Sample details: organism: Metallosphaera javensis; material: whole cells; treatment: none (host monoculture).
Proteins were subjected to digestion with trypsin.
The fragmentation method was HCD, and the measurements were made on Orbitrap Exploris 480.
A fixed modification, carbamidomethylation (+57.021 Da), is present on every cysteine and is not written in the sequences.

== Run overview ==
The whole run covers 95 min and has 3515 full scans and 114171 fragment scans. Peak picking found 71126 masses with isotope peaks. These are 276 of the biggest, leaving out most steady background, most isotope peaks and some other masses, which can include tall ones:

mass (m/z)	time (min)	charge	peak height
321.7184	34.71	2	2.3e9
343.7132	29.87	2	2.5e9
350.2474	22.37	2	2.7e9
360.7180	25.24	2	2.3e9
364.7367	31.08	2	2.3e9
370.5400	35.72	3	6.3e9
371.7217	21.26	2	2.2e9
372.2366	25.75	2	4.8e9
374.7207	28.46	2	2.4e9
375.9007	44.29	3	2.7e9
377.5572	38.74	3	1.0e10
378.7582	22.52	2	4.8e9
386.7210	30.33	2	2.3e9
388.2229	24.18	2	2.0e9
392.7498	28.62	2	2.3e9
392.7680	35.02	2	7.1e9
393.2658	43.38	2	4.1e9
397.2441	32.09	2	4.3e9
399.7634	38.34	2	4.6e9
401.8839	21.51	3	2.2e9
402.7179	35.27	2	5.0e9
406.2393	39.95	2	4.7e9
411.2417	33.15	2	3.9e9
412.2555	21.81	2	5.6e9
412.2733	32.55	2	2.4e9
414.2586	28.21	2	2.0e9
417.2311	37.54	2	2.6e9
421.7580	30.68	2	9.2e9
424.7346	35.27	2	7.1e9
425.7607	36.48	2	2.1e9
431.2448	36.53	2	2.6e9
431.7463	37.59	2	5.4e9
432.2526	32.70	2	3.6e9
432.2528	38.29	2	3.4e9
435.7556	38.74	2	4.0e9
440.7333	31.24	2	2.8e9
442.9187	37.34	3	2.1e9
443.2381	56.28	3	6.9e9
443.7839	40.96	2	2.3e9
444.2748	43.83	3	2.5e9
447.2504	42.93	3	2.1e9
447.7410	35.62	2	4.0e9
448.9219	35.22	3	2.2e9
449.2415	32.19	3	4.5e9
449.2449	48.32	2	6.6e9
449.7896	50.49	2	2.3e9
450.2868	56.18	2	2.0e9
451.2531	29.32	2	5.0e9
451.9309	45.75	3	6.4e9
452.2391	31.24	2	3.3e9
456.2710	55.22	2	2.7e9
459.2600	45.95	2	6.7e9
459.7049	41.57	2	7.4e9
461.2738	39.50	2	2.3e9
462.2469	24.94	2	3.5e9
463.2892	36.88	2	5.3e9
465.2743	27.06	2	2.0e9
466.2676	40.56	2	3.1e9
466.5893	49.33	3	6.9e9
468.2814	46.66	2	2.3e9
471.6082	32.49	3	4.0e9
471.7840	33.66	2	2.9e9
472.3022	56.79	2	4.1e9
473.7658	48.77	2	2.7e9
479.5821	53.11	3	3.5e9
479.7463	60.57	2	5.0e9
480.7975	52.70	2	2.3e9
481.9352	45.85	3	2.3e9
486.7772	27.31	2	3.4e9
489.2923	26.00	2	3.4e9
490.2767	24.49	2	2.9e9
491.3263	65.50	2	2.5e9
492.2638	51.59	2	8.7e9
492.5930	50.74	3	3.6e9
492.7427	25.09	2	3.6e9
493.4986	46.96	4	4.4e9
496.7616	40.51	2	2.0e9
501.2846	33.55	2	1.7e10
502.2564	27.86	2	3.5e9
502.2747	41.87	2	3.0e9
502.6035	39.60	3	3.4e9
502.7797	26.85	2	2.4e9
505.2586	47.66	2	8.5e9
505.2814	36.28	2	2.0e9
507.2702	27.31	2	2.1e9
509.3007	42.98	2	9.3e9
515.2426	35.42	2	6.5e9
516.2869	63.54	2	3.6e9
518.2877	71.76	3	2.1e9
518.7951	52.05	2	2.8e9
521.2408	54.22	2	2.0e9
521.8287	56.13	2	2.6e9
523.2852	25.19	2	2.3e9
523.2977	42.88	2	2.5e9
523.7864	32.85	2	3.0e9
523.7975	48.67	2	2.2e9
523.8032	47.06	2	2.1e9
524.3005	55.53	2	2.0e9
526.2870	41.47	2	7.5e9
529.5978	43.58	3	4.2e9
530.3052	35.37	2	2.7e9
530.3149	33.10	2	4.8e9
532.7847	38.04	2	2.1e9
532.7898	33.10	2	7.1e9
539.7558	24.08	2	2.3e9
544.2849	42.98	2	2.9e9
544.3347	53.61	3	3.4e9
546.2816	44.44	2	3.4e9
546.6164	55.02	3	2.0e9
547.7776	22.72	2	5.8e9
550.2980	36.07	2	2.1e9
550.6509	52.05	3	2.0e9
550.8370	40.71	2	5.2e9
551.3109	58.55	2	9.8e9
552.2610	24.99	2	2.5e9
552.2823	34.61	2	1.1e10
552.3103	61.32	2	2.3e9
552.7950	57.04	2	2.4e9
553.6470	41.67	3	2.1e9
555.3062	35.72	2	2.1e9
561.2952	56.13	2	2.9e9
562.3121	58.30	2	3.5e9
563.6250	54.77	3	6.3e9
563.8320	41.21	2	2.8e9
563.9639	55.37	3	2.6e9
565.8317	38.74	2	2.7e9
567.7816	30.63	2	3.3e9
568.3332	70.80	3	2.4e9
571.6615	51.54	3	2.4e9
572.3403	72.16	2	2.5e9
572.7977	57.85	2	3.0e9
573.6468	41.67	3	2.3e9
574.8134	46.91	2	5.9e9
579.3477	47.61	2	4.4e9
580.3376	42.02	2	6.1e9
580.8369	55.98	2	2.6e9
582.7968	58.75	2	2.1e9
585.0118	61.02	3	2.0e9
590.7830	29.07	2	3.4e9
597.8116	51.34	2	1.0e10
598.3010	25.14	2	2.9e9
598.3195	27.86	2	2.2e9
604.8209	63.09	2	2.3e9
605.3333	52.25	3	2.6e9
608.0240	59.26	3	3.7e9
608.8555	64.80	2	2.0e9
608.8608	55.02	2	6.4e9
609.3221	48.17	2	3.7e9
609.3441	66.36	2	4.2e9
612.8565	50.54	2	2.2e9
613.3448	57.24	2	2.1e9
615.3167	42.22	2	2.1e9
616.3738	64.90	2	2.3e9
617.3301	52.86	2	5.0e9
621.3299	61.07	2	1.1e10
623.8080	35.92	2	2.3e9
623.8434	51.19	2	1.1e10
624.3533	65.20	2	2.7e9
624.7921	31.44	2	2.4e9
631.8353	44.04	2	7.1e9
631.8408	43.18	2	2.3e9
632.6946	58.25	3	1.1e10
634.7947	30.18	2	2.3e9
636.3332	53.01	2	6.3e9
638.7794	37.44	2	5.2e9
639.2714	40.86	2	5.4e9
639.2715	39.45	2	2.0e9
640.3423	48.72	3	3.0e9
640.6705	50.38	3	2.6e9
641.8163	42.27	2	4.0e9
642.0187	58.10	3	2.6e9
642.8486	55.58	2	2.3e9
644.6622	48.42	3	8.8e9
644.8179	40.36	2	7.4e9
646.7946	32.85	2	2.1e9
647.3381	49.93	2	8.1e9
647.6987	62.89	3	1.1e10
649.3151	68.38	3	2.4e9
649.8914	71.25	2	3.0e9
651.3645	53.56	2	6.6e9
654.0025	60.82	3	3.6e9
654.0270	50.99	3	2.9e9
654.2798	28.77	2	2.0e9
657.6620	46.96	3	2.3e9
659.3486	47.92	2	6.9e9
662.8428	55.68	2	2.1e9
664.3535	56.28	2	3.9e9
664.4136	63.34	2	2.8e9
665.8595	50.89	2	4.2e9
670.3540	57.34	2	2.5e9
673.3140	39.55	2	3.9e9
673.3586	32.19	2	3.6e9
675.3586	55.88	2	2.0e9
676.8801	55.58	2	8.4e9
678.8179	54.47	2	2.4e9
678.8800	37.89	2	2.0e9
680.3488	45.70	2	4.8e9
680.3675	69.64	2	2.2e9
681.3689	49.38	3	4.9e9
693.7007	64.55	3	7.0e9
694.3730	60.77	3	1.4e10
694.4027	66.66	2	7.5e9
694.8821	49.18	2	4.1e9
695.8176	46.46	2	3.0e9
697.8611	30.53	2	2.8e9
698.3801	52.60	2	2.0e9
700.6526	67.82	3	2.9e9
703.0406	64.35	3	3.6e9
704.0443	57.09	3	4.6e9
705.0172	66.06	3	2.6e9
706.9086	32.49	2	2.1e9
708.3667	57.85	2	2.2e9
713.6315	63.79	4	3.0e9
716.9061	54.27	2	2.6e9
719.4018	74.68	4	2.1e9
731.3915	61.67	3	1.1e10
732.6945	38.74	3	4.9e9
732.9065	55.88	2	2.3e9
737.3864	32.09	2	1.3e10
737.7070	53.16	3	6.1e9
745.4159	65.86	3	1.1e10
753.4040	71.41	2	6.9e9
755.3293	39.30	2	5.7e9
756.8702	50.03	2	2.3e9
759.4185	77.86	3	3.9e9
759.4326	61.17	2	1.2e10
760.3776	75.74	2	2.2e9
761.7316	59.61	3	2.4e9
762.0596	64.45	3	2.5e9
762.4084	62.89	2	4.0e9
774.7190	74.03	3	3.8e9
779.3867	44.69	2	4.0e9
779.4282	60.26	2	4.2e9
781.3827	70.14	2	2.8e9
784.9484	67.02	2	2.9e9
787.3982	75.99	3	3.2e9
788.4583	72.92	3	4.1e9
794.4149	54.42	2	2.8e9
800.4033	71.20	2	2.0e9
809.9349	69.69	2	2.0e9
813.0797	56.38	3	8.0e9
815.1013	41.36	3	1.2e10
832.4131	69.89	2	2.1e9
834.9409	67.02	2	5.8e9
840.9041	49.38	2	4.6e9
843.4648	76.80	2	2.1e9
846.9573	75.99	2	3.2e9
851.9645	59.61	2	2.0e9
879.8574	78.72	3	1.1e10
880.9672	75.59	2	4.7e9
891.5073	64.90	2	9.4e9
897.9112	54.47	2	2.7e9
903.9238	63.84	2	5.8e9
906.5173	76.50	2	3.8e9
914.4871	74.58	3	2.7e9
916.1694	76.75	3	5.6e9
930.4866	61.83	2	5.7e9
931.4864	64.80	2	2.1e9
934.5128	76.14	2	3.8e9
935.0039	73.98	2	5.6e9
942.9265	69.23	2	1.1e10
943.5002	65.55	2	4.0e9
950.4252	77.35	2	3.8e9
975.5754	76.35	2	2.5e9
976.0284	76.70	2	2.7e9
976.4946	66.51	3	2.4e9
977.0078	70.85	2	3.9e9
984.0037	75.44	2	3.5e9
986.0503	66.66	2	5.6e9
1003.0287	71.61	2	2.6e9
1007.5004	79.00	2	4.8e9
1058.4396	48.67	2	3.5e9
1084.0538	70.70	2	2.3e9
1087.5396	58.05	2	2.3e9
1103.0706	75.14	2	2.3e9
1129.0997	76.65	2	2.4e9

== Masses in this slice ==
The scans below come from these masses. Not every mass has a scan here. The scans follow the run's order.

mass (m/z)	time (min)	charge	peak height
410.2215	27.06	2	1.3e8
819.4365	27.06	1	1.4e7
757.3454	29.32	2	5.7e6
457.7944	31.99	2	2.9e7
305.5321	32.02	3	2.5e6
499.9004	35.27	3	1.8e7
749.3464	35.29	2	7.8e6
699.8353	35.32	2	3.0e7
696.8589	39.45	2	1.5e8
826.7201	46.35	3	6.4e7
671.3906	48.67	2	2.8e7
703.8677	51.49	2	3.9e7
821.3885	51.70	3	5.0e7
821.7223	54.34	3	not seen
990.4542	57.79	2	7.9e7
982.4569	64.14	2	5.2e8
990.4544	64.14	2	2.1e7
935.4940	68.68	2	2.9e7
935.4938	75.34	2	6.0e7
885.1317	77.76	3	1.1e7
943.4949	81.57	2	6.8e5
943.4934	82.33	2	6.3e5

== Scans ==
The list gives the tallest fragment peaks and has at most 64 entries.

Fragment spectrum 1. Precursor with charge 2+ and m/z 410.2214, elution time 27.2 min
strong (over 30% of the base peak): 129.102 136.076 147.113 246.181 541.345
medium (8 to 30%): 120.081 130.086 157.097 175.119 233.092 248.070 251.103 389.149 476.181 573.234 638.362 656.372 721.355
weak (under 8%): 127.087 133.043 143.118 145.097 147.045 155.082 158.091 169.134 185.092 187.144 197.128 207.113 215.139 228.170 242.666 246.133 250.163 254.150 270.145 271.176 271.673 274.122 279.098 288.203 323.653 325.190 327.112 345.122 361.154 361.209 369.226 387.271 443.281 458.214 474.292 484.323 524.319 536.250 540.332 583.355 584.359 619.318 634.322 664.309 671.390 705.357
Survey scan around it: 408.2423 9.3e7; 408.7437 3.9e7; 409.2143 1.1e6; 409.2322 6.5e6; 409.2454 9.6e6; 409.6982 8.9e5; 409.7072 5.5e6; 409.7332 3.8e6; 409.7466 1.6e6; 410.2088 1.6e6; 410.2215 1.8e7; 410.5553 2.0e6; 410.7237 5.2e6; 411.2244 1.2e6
Marked peaks: 175.119 is y1+ | 288.203 is y2+ | 387.271 is y3+ | 484.323 is y4+ | 242.666 is y4++ | 541.345 is y5+ | 271.176 is y5++ | 656.372 is y6+ | 279.098 is b2+ | 158.091 is y1-NH3+ | 524.319 is y5-NH3+ | 638.362 is y6-H2O+ | 251.103 is a2+ | 127.087 is internal-GP-CO | 155.082 is internal-GP | 169.134 is internal-PV-CO | 197.128 is internal-PV | 254.150 is internal-GPV | 136.076 is Imm-Y
Likeliest peptide: YDGPVIR
Confidence: near certain

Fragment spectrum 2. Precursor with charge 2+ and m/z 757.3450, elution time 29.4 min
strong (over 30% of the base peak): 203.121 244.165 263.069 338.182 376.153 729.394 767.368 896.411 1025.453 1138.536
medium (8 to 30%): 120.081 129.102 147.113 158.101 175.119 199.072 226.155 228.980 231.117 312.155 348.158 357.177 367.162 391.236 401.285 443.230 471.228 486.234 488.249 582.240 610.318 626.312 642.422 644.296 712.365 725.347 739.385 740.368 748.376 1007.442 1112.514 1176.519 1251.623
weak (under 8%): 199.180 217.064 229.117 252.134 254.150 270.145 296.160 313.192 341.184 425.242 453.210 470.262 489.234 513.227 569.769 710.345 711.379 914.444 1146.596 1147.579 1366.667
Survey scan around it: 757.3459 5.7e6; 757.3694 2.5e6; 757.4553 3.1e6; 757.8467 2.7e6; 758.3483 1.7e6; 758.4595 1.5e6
Marked peaks: 175.119 is y1+ | 338.182 is y2+ | 453.210 is y3+ | 710.345 is y5+ | 767.368 is y6+ | 896.411 is y7+ | 1025.453 is y8+ | 513.227 is y8++ | 1138.536 is y9+ | 569.769 is y9++ | 1251.623 is y10+ | 626.312 is y10++ | 263.069 is b2+ | 376.153 is b3+ | 489.234 is b4+ | 1176.519 is b10+ | 1007.442 is y8-H2O+ | 199.072 is b2-CH4SO+ | 312.155 is b3-CH4SO+ | 425.242 is b4-CH4SO+ | 471.228 is b4-H2O+ | 1112.514 is b10-CH4SO+ | 348.158 is a3+ | 725.347 is parent-CH4SO++ | 229.117 is internal-DL
Likeliest peptide: M[Oxidation]DLIEEGKEDYR
Confidence: near certain

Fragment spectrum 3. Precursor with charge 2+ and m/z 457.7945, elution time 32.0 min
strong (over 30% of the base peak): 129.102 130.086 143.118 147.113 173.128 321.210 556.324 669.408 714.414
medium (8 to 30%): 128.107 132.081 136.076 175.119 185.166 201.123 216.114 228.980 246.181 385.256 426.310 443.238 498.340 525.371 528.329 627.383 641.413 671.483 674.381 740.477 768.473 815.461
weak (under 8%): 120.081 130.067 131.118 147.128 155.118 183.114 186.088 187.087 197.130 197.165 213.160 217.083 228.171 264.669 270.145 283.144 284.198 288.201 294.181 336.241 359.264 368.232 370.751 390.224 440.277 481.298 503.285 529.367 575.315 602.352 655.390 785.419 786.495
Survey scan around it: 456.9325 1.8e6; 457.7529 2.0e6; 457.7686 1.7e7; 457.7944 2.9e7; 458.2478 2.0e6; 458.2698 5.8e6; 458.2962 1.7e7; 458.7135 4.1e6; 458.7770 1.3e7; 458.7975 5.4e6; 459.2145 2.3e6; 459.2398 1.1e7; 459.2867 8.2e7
Marked peaks: 147.113 is y1+ | 246.181 is y2+ | 359.264 is y3+ | 529.367 is y5+ | 671.483 is y6+ | 336.241 is y6++ | 443.238 is b4+ | 556.324 is b5+ | 669.408 is b6+ | 768.473 is b7+ | 129.102 is y1-H2O+ | 130.086 is y1-NH3+ | 228.171 is y2-H2O+ | 216.114 is a2+ | 528.329 is a5+ | 641.413 is a6+ | 740.477 is a7+ | 284.198 is internal-GLL
Likeliest peptide: GWK[Methyl]GLLVK
Confidence: very likely

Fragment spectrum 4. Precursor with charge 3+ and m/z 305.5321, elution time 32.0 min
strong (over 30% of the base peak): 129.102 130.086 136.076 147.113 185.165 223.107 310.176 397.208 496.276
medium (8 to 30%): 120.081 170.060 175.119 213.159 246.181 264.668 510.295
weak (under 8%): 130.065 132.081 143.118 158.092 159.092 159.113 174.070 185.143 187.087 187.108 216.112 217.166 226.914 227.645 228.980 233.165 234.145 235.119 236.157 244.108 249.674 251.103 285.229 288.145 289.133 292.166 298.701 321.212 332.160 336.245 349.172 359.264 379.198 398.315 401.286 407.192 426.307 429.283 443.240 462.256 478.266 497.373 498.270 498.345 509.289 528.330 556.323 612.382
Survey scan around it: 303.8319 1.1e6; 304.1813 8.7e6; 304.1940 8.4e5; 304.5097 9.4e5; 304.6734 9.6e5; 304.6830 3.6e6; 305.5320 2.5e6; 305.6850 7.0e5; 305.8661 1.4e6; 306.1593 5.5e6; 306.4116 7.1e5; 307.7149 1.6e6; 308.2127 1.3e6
The same neutral mass as scan 3, in a different charge state and at about the same time. The peaks in common include scan 3's b4+, b5+, y1+, y2+, y3+ and y6++.
Marked peaks: 147.113 is y1+ | 246.181 is y2+ | 359.264 is y3+ | 336.245 is y6++ | 429.283 is y7++ | 244.108 is b2+ | 443.240 is b4+ | 556.323 is b5+ | 129.102 is y1-H2O+ | 130.086 is y1-NH3+ | 216.112 is a2+ | 528.330 is a5+ | 426.307 is internal-K[Methyl]GLL | 159.092 is Imm-W
Likeliest peptide: GWK[Methyl]GLLVK
Confidence: very likely

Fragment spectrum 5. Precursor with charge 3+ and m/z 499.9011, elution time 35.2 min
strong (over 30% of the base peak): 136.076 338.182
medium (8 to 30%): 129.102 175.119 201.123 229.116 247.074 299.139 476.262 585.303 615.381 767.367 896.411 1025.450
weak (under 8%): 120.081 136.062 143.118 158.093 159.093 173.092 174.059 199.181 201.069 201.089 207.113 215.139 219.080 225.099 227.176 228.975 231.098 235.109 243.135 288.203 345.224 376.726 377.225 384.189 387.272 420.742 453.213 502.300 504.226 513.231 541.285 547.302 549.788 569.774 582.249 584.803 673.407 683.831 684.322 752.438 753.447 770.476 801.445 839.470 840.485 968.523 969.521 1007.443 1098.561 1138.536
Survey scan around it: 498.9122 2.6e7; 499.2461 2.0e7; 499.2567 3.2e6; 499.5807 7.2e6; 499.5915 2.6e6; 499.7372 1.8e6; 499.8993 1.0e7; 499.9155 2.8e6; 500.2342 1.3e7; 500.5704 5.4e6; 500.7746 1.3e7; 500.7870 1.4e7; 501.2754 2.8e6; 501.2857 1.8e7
Compared with scan 2, the neutral mass is about 15.99 Da lighter. The peaks in common include scan 2's y2+, y3+, y6+, y7+, y8+, y8++, y9+ and y9++. Shifted by that mass: scan 2's b2+ to 247.074.
Marked peaks: 175.119 is y1+ | 338.182 is y2+ | 453.213 is y3+ | 582.249 is y4+ | 767.367 is y6+ | 384.189 is y6++ | 896.411 is y7+ | 1025.450 is y8+ | 513.231 is y8++ | 1138.536 is y9+ | 569.774 is y9++ | 683.831 is y11++ | 247.074 is b2+ | 158.093 is y1-NH3+ | 1007.443 is y8-H2O+ | 504.226 is y8-H2O++ | 219.080 is a2+ | 199.181 is internal-LI-CO | 201.123 is internal-DL-CO | 215.139 is internal-IE-CO | 227.176 is internal-LI | 229.116 is internal-DL | 243.135 is internal-IE | 136.076 is Imm-Y
Likeliest peptide: MDLIEEGKEDYR
Confidence: near certain

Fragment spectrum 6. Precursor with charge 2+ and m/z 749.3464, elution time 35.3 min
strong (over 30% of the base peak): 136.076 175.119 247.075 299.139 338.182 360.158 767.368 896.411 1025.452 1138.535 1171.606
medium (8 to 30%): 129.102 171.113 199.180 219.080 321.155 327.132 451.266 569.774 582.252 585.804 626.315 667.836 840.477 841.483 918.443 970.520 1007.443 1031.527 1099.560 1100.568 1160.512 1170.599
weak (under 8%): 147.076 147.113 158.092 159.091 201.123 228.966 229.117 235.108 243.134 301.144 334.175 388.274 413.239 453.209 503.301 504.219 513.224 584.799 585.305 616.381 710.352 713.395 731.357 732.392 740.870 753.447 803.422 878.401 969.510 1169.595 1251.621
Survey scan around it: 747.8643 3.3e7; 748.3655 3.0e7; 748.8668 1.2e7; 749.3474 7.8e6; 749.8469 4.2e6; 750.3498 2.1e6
The same neutral mass as scan 5, in a different charge state and at about the same time. Recurring here: that scan's y2+, y3+, y4+, y6+, y7+, y8+, y9+ and y9++.
Marked peaks: 175.119 is y1+ | 338.182 is y2+ | 453.209 is y3+ | 582.252 is y4+ | 710.352 is y5+ | 767.368 is y6+ | 896.411 is y7+ | 1025.452 is y8+ | 1138.535 is y9+ | 569.774 is y9++ | 1251.621 is y10+ | 626.315 is y10++ | 247.075 is b2+ | 360.158 is b3+ | 1160.512 is b10+ | 158.092 is y1-NH3+ | 321.155 is y2-NH3+ | 878.401 is y7-H2O+ | 1007.443 is y8-H2O+ | 219.080 is a2+ | 201.123 is internal-DL-CO | 229.117 is internal-DL | 243.134 is internal-IE | 136.076 is Imm-Y
Likeliest peptide: MDLIEEGKEDYR
Confidence: near certain

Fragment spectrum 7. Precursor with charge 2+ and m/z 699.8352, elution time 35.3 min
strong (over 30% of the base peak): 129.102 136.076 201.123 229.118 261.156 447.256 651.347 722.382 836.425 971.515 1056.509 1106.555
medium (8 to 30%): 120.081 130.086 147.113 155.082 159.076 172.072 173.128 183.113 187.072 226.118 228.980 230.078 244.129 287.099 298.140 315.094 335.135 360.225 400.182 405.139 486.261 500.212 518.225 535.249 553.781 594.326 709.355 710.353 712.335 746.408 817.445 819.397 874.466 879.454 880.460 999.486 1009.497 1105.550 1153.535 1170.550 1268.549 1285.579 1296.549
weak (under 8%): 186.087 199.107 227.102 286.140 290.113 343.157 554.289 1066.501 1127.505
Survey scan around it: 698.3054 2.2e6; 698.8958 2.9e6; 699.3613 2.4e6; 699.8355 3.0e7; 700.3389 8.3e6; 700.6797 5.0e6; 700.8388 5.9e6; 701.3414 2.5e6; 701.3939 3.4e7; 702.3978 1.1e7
Marked peaks: 147.113 is y1+ | 261.156 is y2+ | 360.225 is y3+ | 447.256 is y4+ | 594.326 is y5+ | 651.347 is y6+ | 722.382 is y7+ | 836.425 is y8+ | 999.486 is y9+ | 1056.509 is y10+ | 1170.550 is y11+ | 1285.579 is y12+ | 229.118 is b2+ | 343.157 is b3+ | 400.182 is b4+ | 129.102 is y1-H2O+ | 130.086 is y1-NH3+ | 244.129 is y2-NH3+ | 819.397 is y8-NH3+ | 1153.535 is y11-NH3+ | 1268.549 is y12-NH3+ | 201.123 is a2+ | 172.072 is internal-NG | 186.087 is internal-NA | 230.078 is internal-DN | 287.099 is internal-DNG | 335.135 is internal-NGY | 120.081 is Imm-F | 136.076 is Imm-Y
Likeliest peptide: LDNGYNAGFSVNK
Confidence: near certain
Looks chimeric with: GEVFAAHANTEPGAGSDVAGIK (3+, m/z 700.01): 187.072 is b2+ | 286.140 is b3+ | 712.335 is b7+ | 746.408 is y8+ | 817.445 is y9+ | 874.466 is y10+ | 971.515 is y11+ | 1127.505 is b11+

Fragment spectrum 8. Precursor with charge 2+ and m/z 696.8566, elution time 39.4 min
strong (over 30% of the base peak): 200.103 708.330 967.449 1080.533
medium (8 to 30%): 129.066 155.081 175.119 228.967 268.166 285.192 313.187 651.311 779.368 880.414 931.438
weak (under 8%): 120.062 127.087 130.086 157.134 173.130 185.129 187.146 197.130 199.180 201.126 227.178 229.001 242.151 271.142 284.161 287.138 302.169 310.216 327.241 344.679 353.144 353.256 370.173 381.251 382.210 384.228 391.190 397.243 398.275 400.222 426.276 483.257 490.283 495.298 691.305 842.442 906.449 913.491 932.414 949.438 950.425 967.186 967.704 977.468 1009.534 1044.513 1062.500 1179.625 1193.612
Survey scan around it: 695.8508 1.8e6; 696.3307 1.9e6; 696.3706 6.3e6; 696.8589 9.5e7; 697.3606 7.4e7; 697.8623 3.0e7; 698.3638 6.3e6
Marked peaks: 175.119 is y1+ | 391.190 is y3+ | 651.311 is y5+ | 708.330 is y6+ | 779.368 is y7+ | 880.414 is y8+ | 967.449 is y9+ | 1080.533 is y10+ | 1193.612 is y11+ | 129.066 is b2+ | 200.103 is b3+ | 313.187 is b4+ | 287.138 is y2-NH3+ | 691.305 is y6-NH3+ | 949.438 is y9-H2O+ | 950.425 is y9-NH3+ | 495.298 is b6-H2O+ | 285.192 is a4+ | 127.087 is internal-GP-CO | 155.081 is internal-GP | 157.134 is internal-AL-CO | 185.129 is internal-AL | 199.180 is internal-LL-CO | 227.178 is internal-LL | 284.161 is internal-LST-H2O | 302.169 is internal-LST
Likeliest peptide: GAALLSTAGPYSER
Confidence: near certain

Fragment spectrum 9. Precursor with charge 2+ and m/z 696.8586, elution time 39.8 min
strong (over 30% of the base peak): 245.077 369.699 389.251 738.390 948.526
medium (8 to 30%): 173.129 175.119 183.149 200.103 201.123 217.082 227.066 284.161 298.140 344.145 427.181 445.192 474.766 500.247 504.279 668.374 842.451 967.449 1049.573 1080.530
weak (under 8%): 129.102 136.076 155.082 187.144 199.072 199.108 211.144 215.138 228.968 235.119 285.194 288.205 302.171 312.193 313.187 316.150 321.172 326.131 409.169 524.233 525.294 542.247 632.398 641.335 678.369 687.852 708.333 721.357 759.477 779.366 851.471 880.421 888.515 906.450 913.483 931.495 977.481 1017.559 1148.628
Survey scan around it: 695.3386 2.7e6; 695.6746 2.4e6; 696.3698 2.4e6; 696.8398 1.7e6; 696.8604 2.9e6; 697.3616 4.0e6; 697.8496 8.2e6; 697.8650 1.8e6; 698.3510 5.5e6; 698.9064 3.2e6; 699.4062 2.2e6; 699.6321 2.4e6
The same precursor as scan 8 and at about the same time. Recurring here: that scan's b3+, b4+, y1+, y6+, y7+, y8+, y9+ and y10+.
Marked peaks: 175.119 is y1+ | 708.333 is y6+ | 779.366 is y7+ | 880.421 is y8+ | 967.449 is y9+ | 1080.530 is y10+ | 200.103 is b3+ | 313.187 is b4+ | 285.194 is a4+ | 687.852 is parent-H2O++ | 136.076 is Imm-Y
Likeliest peptide: GAALLSTAGPYSER
Confidence: very likely

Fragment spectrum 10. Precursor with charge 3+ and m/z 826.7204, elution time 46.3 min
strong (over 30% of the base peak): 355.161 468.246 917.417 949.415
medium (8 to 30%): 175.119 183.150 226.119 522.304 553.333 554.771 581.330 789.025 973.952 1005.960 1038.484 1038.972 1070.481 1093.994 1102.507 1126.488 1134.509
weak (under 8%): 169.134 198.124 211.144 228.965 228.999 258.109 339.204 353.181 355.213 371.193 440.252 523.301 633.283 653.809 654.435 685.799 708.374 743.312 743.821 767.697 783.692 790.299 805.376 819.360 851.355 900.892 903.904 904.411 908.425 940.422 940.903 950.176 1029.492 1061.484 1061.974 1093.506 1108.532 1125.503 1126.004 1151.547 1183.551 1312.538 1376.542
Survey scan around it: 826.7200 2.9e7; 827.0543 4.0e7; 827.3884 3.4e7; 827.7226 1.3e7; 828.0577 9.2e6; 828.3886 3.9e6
Marked peaks: 175.119 is y1+ | 522.304 is y4+ | 708.374 is y6+ | 554.771 is y9++ | 685.799 is y11++ | 743.312 is y12++ | 851.355 is y14++ | 900.892 is y15++ | 949.415 is y16++ | 1005.960 is y17++ | 1070.481 is y18++ | 1134.509 is y19++ | 789.025 is y20+++ | 211.144 is b2+ | 339.204 is b3+ | 468.246 is b4+ | 581.330 is b5+ | 805.376 is y7-H2O+ | 653.809 is y11-CH4SO++ | 819.360 is y14-CH4SO++ | 917.417 is y16-CH4SO++ | 940.903 is y16-NH3++ | 973.952 is y17-CH4SO++ | 1038.484 is y18-CH4SO++ | 1061.484 is y18-H2O++ | 1102.507 is y19-CH4SO++ | 1125.503 is y19-H2O++ | 1126.004 is y19-NH3++ | 1061.974 is b19-H2O++ | 183.150 is a2+ | 440.252 is a4+ | 553.333 is a5+ | 198.124 is internal-PQ-CO | 226.119 is internal-PQ | 258.109 is internal-QE | 353.181 is internal-QEI-H2O | 355.161 is internal-PQE | 371.193 is internal-QEI | 743.821 is y12++ iso1
Likeliest peptide: LPQEIPVSEDM[Oxidation]DERDADIAYR
Confidence: near certain

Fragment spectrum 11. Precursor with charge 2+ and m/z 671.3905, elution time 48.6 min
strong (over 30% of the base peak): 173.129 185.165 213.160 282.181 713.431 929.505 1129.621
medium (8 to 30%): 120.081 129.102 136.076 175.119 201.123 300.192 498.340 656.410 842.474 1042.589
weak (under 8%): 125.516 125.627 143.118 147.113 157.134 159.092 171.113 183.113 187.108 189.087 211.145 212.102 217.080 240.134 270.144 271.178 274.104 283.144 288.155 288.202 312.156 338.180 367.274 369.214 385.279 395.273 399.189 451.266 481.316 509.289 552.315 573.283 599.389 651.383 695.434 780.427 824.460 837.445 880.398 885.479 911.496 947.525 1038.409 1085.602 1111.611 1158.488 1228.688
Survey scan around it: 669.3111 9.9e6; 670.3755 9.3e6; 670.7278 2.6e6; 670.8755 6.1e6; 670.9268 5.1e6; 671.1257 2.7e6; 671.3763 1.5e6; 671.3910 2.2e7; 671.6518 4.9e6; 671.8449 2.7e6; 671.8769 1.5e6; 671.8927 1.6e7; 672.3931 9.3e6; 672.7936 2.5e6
Marked peaks: 175.119 is y1+ | 288.202 is y2+ | 498.340 is y4+ | 599.389 is y5+ | 656.410 is y6+ | 713.431 is y7+ | 842.474 is y8+ | 929.505 is y9+ | 1042.589 is y10+ | 1129.621 is y11+ | 1228.688 is y12+ | 213.160 is b2+ | 300.192 is b3+ | 271.178 is y2-NH3+ | 481.316 is y4-NH3+ | 824.460 is y8-H2O+ | 911.496 is y9-H2O+ | 1111.611 is y11-H2O+ | 282.181 is b3-H2O+ | 185.165 is a2+ | 173.129 is internal-SI-CO | 183.113 is internal-SI-H2O | 187.108 is internal-VS | 189.087 is internal-SE-CO | 201.123 is internal-SI | 211.145 is internal-PL | 217.080 is internal-SE | 270.144 is internal-SIS-H2O | 274.104 is internal-SEG | 288.155 is internal-SIS | 369.214 is internal-GTPL
Likeliest peptide: IVSISEGGTPLIR
Confidence: near certain

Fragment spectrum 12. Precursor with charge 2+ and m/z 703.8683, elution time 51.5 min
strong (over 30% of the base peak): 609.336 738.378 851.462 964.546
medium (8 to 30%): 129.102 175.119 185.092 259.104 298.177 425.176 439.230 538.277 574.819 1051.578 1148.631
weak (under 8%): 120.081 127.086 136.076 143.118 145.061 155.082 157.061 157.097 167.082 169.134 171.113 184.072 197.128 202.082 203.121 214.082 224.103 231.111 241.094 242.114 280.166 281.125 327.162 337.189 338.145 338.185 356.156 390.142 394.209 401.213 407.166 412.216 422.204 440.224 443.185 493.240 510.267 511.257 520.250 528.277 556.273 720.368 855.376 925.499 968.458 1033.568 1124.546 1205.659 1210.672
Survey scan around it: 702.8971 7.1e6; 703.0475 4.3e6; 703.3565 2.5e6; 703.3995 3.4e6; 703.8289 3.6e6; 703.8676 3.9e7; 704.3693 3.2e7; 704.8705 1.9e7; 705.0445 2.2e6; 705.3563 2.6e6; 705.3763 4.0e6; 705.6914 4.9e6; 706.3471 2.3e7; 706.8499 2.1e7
Marked peaks: 175.119 is y1+ | 338.185 is y2+ | 439.230 is y3+ | 609.336 is y5+ | 738.378 is y6+ | 851.462 is y7+ | 964.546 is y8+ | 1051.578 is y9+ | 1148.631 is y10+ | 574.819 is y10++ | 1205.659 is y11+ | 145.061 is b2+ | 202.082 is b3+ | 259.104 is b4+ | 356.156 is b5+ | 443.185 is b6+ | 556.273 is b7+ | 422.204 is y3-NH3+ | 720.368 is y6-H2O+ | 1033.568 is y9-H2O+ | 184.072 is b3-H2O+ | 241.094 is b4-H2O+ | 338.145 is b5-H2O+ | 425.176 is b6-H2O+ | 231.111 is a4+ | 528.277 is a7+ | 127.086 is internal-GP-CO | 143.118 is internal-AV-CO | 155.082 is internal-GP | 157.097 is internal-PS-CO | 167.082 is internal-PS-H2O | 171.113 is internal-AV | 185.092 is internal-PS | 224.103 is internal-GPS-H2O | 242.114 is internal-GPS | 280.166 is internal-PSL-H2O | 298.177 is internal-PSL | 136.076 is Imm-Y
Likeliest peptide: SGGGPSLIEAVTYR
Confidence: near certain

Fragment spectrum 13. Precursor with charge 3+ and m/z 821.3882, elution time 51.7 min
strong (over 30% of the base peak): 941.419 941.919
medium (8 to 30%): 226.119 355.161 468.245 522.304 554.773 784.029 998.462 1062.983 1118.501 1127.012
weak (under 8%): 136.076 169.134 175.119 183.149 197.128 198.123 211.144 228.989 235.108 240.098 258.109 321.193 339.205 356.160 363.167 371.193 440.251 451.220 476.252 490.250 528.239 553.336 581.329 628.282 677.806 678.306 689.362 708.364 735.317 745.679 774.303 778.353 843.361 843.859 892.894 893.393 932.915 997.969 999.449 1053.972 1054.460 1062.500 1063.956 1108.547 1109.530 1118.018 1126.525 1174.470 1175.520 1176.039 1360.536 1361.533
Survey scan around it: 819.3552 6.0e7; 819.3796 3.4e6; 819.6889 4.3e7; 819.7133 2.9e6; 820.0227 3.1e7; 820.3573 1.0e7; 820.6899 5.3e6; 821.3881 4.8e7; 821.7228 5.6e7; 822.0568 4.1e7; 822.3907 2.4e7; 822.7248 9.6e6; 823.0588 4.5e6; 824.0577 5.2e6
Compared with scan 10, the neutral mass is about 16.00 Da lighter. The peaks in common include scan 10's b2+, b3+, b4+, b5+, y1+, y4+, y6+ and y9++. Shifted by that mass, divided by the ion's charge: scan 10's y11++ to 677.806, y12++ to 735.317, y14++ to 843.361, y15++ to 892.894, y16++ to 941.419.
Marked peaks: 175.119 is y1+ | 522.304 is y4+ | 708.364 is y6+ | 490.250 is y8++ | 554.773 is y9++ | 677.806 is y11++ | 735.317 is y12++ | 843.361 is y14++ | 892.894 is y15++ | 941.419 is y16++ | 997.969 is y17++ | 1062.500 is y18++ | 1126.525 is y19++ | 211.144 is b2+ | 339.205 is b3+ | 468.245 is b4+ | 581.329 is b5+ | 1108.547 is b10+ | 1062.983 is b19++ | 932.915 is y16-NH3++ | 1118.018 is y19-NH3++ | 321.193 is b3-H2O+ | 451.220 is b4-NH3+ | 1053.972 is b19-H2O++ | 1054.460 is b19-NH3++ | 183.149 is a2+ | 440.251 is a4+ | 553.336 is a5+ | 169.134 is internal-PV-CO | 197.128 is internal-PV | 198.123 is internal-PQ-CO | 226.119 is internal-PQ | 235.108 is internal-AY | 240.098 is internal-QE-H2O | 258.109 is internal-QE | 355.161 is internal-PQE | 371.193 is internal-QEI | 136.076 is Imm-Y | 678.306 is y11++ iso1 | 843.859 is y14++ iso1 | 893.393 is y15++ iso1 | 941.919 is y16++ iso1
Likeliest peptide: LPQEIPVSEDMDERDADIAYR
Confidence: near certain

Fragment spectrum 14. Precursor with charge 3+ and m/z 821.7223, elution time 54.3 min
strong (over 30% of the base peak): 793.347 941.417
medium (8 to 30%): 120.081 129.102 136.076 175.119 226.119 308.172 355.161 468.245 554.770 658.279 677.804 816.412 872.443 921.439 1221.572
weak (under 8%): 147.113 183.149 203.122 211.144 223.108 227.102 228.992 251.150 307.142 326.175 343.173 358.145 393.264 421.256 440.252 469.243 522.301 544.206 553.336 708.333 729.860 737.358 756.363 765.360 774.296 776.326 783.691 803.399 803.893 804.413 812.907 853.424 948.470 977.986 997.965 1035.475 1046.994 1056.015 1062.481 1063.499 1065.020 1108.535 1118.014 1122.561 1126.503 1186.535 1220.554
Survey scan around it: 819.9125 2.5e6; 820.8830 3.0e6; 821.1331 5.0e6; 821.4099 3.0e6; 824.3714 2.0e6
Marked peaks: 175.119 is y1+ | 522.301 is y4+ | 554.770 is y9++ | 677.804 is y11++ | 941.417 is y16++ | 997.965 is y17++ | 1062.481 is y18++ | 1126.503 is y19++ | 783.691 is y20+++ | 211.144 is b2+ | 468.245 is b4+ | 1108.535 is b10+ | 1118.014 is y19-NH3++ | 1221.572 is b11-H2O+ | 183.149 is a2+ | 440.252 is a4+ | 343.173 is internal-RDA | 355.161 is internal-PQE | 136.076 is Imm-Y
Likeliest peptide: LPQEIPVSEDMDERDADIAYR isolated at M+1
Confidence: very likely

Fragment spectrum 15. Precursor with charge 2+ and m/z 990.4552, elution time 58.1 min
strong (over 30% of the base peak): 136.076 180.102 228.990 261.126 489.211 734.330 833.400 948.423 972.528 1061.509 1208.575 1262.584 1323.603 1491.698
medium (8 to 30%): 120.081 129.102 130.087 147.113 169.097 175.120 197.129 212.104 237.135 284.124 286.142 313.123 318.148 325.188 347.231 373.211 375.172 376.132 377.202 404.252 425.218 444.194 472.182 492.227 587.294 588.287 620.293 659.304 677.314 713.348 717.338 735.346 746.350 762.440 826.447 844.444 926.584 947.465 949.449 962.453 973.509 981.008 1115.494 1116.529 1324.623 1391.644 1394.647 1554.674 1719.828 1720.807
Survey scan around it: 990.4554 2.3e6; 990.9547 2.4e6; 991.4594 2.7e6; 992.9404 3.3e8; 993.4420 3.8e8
Marked peaks: 147.113 is y1+ | 377.202 is y3+ | 492.227 is y4+ | 620.293 is y6+ | 677.314 is y7+ | 734.330 is y8+ | 833.400 is y9+ | 948.423 is y10+ | 1061.509 is y11+ | 1208.575 is y12+ | 1323.603 is y13+ | 1394.647 is y14+ | 1491.698 is y15+ | 746.350 is y15++ | 261.126 is b2+ | 318.148 is b3+ | 375.172 is b4+ | 489.211 is b5+ | 129.102 is y1-H2O+ | 130.087 is y1-NH3+ | 659.304 is y7-H2O+ | 197.129 is b2-CH4SO+ | 472.182 is b5-NH3+ | 169.097 is internal-PA | 212.104 is internal-NP | 284.124 is internal-PAD | 120.081 is Imm-F
Likeliest peptide: LM[Oxidation]GGNPADFLDVGGGADTEK
Confidence: near certain

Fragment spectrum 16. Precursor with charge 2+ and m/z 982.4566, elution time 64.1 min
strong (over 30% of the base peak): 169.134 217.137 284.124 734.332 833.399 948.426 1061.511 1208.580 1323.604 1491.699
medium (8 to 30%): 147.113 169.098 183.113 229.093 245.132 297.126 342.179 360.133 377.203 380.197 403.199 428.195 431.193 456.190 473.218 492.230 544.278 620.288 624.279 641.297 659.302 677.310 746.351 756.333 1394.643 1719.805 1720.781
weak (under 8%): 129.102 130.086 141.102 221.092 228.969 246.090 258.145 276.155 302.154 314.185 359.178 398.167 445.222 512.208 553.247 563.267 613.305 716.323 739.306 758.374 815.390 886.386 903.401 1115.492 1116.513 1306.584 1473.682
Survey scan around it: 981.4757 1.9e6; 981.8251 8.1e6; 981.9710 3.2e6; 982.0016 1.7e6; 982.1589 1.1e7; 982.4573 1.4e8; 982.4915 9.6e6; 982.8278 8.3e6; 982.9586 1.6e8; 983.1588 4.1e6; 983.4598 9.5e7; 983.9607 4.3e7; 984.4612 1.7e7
Against scan 15, the neutral mass is about 16.00 Da lighter. The peaks in common include that scan's y9+, y10+, y11+, y12+, y13+, y14+, y15+ and y15++. Moved by the same mass: scan 15's b2+ to 245.132, b3+ to 302.154, b4+ to 359.178, b5+ to 473.218.
Marked peaks: 147.113 is y1+ | 276.155 is y2+ | 377.203 is y3+ | 492.230 is y4+ | 563.267 is y5+ | 620.288 is y6+ | 677.310 is y7+ | 734.332 is y8+ | 833.399 is y9+ | 948.426 is y10+ | 1061.511 is y11+ | 1208.580 is y12+ | 1323.604 is y13+ | 1394.643 is y14+ | 1491.699 is y15+ | 746.351 is y15++ | 245.132 is b2+ | 302.154 is b3+ | 359.178 is b4+ | 473.218 is b5+ | 756.333 is b8+ | 903.401 is b9+ | 129.102 is y1-H2O+ | 130.086 is y1-NH3+ | 258.145 is y2-H2O+ | 659.302 is y7-H2O+ | 716.323 is y8-H2O+ | 815.390 is y9-H2O+ | 1306.584 is y13-NH3+ | 1473.682 is y15-H2O+ | 456.190 is b5-NH3+ | 553.247 is b6-NH3+ | 624.279 is b7-NH3+ | 739.306 is b8-NH3+ | 217.137 is a2+ | 445.222 is a5+ | 141.102 is internal-PA-CO | 169.098 is internal-PA | 229.093 is internal-GGN | 246.090 is internal-MGG | 284.124 is internal-PAD | 360.133 is internal-MGGN | 398.167 is internal-NPAD | 431.193 is internal-PADF | 544.278 is internal-PADFL
Likeliest peptide: LMGGNPADFLDVGGGADTEK
Confidence: near certain

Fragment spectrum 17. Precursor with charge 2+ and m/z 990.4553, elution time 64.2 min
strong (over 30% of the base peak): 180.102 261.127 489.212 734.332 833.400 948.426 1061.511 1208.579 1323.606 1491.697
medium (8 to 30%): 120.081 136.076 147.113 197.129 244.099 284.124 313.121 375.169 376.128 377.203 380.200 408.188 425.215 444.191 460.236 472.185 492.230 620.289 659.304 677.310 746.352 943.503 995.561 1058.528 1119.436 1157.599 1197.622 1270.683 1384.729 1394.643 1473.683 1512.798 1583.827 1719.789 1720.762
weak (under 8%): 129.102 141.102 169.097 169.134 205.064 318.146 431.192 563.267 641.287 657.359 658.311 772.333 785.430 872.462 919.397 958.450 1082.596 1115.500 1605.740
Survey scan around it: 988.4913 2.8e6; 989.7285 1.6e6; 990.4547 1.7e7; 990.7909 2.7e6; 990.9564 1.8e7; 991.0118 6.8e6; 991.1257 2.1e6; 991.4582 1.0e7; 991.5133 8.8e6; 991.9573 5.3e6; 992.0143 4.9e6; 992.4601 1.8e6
The same precursor as scan 15, but 6 min later. The peaks in common include that scan's y9+, y10+, y11+, y12+, y13+, y14+, y15+ and y15++.
Marked peaks: 147.113 is y1+ | 377.203 is y3+ | 492.230 is y4+ | 563.267 is y5+ | 620.289 is y6+ | 677.310 is y7+ | 734.332 is y8+ | 833.400 is y9+ | 948.426 is y10+ | 1061.511 is y11+ | 1208.579 is y12+ | 1323.606 is y13+ | 1394.643 is y14+ | 1491.697 is y15+ | 746.352 is y15++ | 1605.740 is y16+ | 1719.789 is y18+ | 261.127 is b2+ | 318.146 is b3+ | 375.169 is b4+ | 489.212 is b5+ | 772.333 is b8+ | 919.397 is b9+ | 129.102 is y1-H2O+ | 659.304 is y7-H2O+ | 1473.683 is y15-H2O+ | 197.129 is b2-CH4SO+ | 425.215 is b5-CH4SO+ | 472.185 is b5-NH3+ | 958.450 is parent-CH4SO++ | 141.102 is internal-PA-CO | 169.097 is internal-PA | 205.064 is internal-M[Oxidation]G | 284.124 is internal-PAD | 376.128 is internal-M[Oxidation]GGN | 431.192 is internal-PADF | 120.081 is Imm-F
Likeliest peptide: LM[Oxidation]GGNPADFLDVGGGADTEK
Confidence: near certain

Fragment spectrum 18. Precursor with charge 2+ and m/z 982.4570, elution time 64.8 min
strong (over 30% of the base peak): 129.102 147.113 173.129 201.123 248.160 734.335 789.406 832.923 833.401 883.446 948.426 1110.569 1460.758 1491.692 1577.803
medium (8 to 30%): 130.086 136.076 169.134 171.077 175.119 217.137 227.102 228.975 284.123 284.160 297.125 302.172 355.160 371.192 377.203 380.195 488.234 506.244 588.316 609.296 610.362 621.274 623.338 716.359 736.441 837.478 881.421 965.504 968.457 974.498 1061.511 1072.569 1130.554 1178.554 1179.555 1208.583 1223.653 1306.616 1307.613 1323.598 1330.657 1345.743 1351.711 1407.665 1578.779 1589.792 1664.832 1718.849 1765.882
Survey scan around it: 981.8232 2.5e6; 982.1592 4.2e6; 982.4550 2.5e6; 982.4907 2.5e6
Same precursor as scan 16. Recurring here: scan 16's y3+, y8+, y9+, y10+, y11+, y12+, y13+ and y15+.
Marked peaks: 147.113 is y1+ | 377.203 is y3+ | 734.335 is y8+ | 833.401 is y9+ | 948.426 is y10+ | 1061.511 is y11+ | 1208.583 is y12+ | 1323.598 is y13+ | 1491.692 is y15+ | 129.102 is y1-H2O+ | 130.086 is y1-NH3+ | 217.137 is a2+
Likeliest peptide: LMGGNPADFLDVGGGADTEK
Confidence: very likely

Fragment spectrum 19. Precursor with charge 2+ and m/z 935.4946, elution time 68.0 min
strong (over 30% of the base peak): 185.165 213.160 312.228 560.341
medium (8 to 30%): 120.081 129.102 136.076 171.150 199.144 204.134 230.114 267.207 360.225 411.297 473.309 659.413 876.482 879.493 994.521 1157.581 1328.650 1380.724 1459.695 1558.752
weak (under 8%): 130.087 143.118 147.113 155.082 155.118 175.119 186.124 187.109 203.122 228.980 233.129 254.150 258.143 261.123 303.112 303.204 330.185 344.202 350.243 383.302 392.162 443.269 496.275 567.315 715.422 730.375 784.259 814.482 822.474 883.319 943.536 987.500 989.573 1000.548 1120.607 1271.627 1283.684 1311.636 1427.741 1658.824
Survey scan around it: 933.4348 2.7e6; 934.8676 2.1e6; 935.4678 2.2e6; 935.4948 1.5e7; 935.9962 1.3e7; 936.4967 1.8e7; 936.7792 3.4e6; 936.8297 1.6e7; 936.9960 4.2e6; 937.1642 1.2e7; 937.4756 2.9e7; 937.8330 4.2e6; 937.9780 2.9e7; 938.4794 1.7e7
Marked peaks: 147.113 is y1+ | 204.134 is y2+ | 303.204 is y3+ | 360.225 is y4+ | 473.309 is y5+ | 560.341 is y6+ | 659.413 is y7+ | 822.474 is y8+ | 879.493 is y9+ | 994.521 is y10+ | 1157.581 is y11+ | 1271.627 is y12+ | 1328.650 is y13+ | 1459.695 is y14+ | 1558.752 is y15+ | 213.160 is b2+ | 312.228 is b3+ | 411.297 is b4+ | 129.102 is y1-H2O+ | 130.087 is y1-NH3+ | 186.124 is y2-H2O+ | 187.109 is y2-NH3+ | 185.165 is a2+ | 383.302 is a4+ | 171.150 is internal-VV-CO | 199.144 is internal-VV | 258.143 is internal-SIG | 303.112 is internal-MGN | 330.185 is internal-VVM | 443.269 is internal-LVVM | 136.076 is Imm-Y
Likeliest peptide: VLVVMGNYDGYVSIGVGK
Confidence: near certain

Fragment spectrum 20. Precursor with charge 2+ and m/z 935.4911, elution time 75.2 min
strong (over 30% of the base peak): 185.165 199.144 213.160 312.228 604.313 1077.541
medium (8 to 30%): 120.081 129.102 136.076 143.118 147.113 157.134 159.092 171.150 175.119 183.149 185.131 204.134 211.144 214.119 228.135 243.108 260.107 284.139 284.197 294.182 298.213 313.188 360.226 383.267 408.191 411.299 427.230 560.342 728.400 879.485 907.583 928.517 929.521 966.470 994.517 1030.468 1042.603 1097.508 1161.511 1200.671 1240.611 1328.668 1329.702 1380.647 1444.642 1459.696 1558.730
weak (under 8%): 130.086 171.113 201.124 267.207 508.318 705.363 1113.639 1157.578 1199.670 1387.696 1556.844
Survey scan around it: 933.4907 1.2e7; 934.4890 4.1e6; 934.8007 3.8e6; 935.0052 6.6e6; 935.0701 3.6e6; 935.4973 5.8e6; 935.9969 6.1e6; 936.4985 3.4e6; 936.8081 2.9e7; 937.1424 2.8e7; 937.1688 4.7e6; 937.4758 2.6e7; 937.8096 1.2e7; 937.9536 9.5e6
Same precursor as scan 19, but 7 min later. Recurring here: that scan's y4+, y6+, y9+, y10+, y11+, y13+, y14+ and y15+.
Marked peaks: 147.113 is y1+ | 204.134 is y2+ | 360.226 is y4+ | 560.342 is y6+ | 879.485 is y9+ | 994.517 is y10+ | 1157.578 is y11+ | 1328.668 is y13+ | 1459.696 is y14+ | 1558.730 is y15+ | 213.160 is b2+ | 312.228 is b3+ | 411.299 is b4+ | 129.102 is y1-H2O+ | 130.086 is y1-NH3+ | 1380.647 is b13-NH3+ | 185.165 is a2+ | 214.119 is internal-GVG | 136.076 is Imm-Y
Likeliest peptide: VLVVMGNYDGYVSIGVGK
Confidence: near certain

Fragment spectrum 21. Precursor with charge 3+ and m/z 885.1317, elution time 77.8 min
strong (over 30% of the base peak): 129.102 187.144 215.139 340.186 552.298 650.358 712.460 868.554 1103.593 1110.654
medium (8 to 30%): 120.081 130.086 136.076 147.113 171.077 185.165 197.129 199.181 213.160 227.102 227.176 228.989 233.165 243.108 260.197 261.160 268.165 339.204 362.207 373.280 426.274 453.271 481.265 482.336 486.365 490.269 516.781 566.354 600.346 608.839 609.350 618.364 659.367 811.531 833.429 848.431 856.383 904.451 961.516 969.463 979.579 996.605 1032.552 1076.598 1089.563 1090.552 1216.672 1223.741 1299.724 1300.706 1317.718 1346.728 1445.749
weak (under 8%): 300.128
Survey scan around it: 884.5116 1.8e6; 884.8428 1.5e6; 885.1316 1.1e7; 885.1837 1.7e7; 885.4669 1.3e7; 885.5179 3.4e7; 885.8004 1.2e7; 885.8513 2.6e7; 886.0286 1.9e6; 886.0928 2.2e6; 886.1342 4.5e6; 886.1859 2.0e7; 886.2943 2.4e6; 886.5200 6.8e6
Marked peaks: 147.113 is y1+ | 490.269 is y4+ | 618.364 is y5+ | 1089.563 is y9+ | 215.139 is b2+ | 362.207 is b3+ | 129.102 is y1-H2O+ | 130.086 is y1-NH3+ | 426.274 is y4-CH4SO+ | 197.129 is b2-H2O+ | 187.144 is a2+ | 120.081 is Imm-F | 136.076 is Imm-Y
Likeliest peptide: TLFLAYVTDLADQIENEVKPM[Oxidation]VK
Confidence: very likely
Looks chimeric with: KPVM[Oxidation]NYVLAALTLLNQGVPEIIIK (3+, m/z 885.18): 260.197 is y2+ | 373.280 is y3+ | 486.365 is y4+ | 712.460 is y6+ | 811.531 is y7+ | 848.431 is b7+ | 868.554 is y8+ | 961.516 is b8+ | 996.605 is y9+ | 1032.552 is b9+ | 1103.593 is b10+ | 1110.654 is y10+ | 1216.672 is b11+ | 1223.741 is y11+ | 1317.718 is b12+

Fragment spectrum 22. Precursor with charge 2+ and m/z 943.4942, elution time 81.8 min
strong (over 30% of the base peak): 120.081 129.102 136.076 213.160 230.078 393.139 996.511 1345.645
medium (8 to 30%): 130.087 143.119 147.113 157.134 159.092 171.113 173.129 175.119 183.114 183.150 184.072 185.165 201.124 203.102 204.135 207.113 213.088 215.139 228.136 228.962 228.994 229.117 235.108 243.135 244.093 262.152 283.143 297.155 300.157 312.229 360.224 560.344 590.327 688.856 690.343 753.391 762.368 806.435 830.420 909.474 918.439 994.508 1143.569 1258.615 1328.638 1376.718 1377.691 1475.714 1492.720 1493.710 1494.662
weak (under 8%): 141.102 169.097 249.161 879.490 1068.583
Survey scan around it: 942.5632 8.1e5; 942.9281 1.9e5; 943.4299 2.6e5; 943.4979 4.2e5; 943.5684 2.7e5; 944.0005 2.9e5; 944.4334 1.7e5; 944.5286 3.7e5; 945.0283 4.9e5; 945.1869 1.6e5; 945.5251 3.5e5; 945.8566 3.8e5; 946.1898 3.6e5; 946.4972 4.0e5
Relative to scan 19, this peptide measures about 16.00 Da heavier. Shared peaks include that scan's b3+, y1+, y2+, y4+, y6+, y9+, y10+ and y13+.
Marked peaks: 147.113 is y1+ | 204.135 is y2+ | 360.224 is y4+ | 560.344 is y6+ | 879.490 is y9+ | 994.508 is y10+ | 1328.638 is y13+ | 213.160 is b2+ | 312.229 is b3+ | 129.102 is y1-H2O+ | 130.087 is y1-NH3+ | 185.165 is a2+ | 393.139 is internal-NYD | 136.076 is Imm-Y
Likeliest peptide: VLVVM[Oxidation]GNYDGYVSIGVGK
Confidence: near certain

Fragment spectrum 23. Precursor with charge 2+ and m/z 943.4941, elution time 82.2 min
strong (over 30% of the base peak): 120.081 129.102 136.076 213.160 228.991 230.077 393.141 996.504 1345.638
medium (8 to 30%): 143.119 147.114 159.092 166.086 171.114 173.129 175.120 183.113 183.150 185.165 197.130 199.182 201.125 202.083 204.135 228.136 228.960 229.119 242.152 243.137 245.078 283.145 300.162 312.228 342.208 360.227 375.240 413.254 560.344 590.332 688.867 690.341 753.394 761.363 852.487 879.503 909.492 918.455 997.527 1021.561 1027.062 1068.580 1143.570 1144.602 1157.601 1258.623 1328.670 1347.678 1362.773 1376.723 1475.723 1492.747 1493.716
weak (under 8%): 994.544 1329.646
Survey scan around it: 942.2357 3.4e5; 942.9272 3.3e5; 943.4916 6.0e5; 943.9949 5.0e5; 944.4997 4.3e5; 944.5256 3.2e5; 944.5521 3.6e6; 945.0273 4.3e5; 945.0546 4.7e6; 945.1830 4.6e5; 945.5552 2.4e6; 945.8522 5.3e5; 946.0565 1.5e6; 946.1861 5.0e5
Same precursor as scan 22 and at about the same time. The peaks in common include scan 22's b2+, b3+, y1+, y2+, y4+, y6+ and y9+.
Marked peaks: 147.114 is y1+ | 204.135 is y2+ | 360.227 is y4+ | 560.344 is y6+ | 879.503 is y9+ | 994.544 is y10+ | 1157.601 is y11+ | 1328.670 is y13+ | 1475.723 is y14+ | 213.160 is b2+ | 312.228 is b3+ | 129.102 is y1-H2O+ | 185.165 is a2+ | 393.141 is internal-NYD | 136.076 is Imm-Y
Likeliest peptide: VLVVM[Oxidation]GNYDGYVSIGVGK
Confidence: near certain

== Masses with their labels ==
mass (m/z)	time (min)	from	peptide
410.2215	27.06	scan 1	YDGPVIR
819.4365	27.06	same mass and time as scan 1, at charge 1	YDGPVIR
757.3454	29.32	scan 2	M[Oxidation]DLIEEGKEDYR
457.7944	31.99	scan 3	GWK[Methyl]GLLVK
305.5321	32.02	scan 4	GWK[Methyl]GLLVK
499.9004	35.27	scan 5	MDLIEEGKEDYR
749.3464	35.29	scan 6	MDLIEEGKEDYR
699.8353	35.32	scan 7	LDNGYNAGFSVNK
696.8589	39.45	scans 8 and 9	GAALLSTAGPYSER
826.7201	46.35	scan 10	LPQEIPVSEDM[Oxidation]DERDADIAYR
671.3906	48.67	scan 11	IVSISEGGTPLIR
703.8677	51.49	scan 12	SGGGPSLIEAVTYR
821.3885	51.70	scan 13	LPQEIPVSEDMDERDADIAYR
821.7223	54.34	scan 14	LPQEIPVSEDMDERDADIAYR isolated at M+1
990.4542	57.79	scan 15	LM[Oxidation]GGNPADFLDVGGGADTEK
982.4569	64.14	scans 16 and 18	LMGGNPADFLDVGGGADTEK
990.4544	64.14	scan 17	LM[Oxidation]GGNPADFLDVGGGADTEK
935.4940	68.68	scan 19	VLVVMGNYDGYVSIGVGK
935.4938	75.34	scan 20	VLVVMGNYDGYVSIGVGK
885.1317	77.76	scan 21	TLFLAYVTDLADQIENEVKPM[Oxidation]VK
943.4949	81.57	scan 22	VLVVM[Oxidation]GNYDGYVSIGVGK
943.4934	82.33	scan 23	VLVVM[Oxidation]GNYDGYVSIGVGK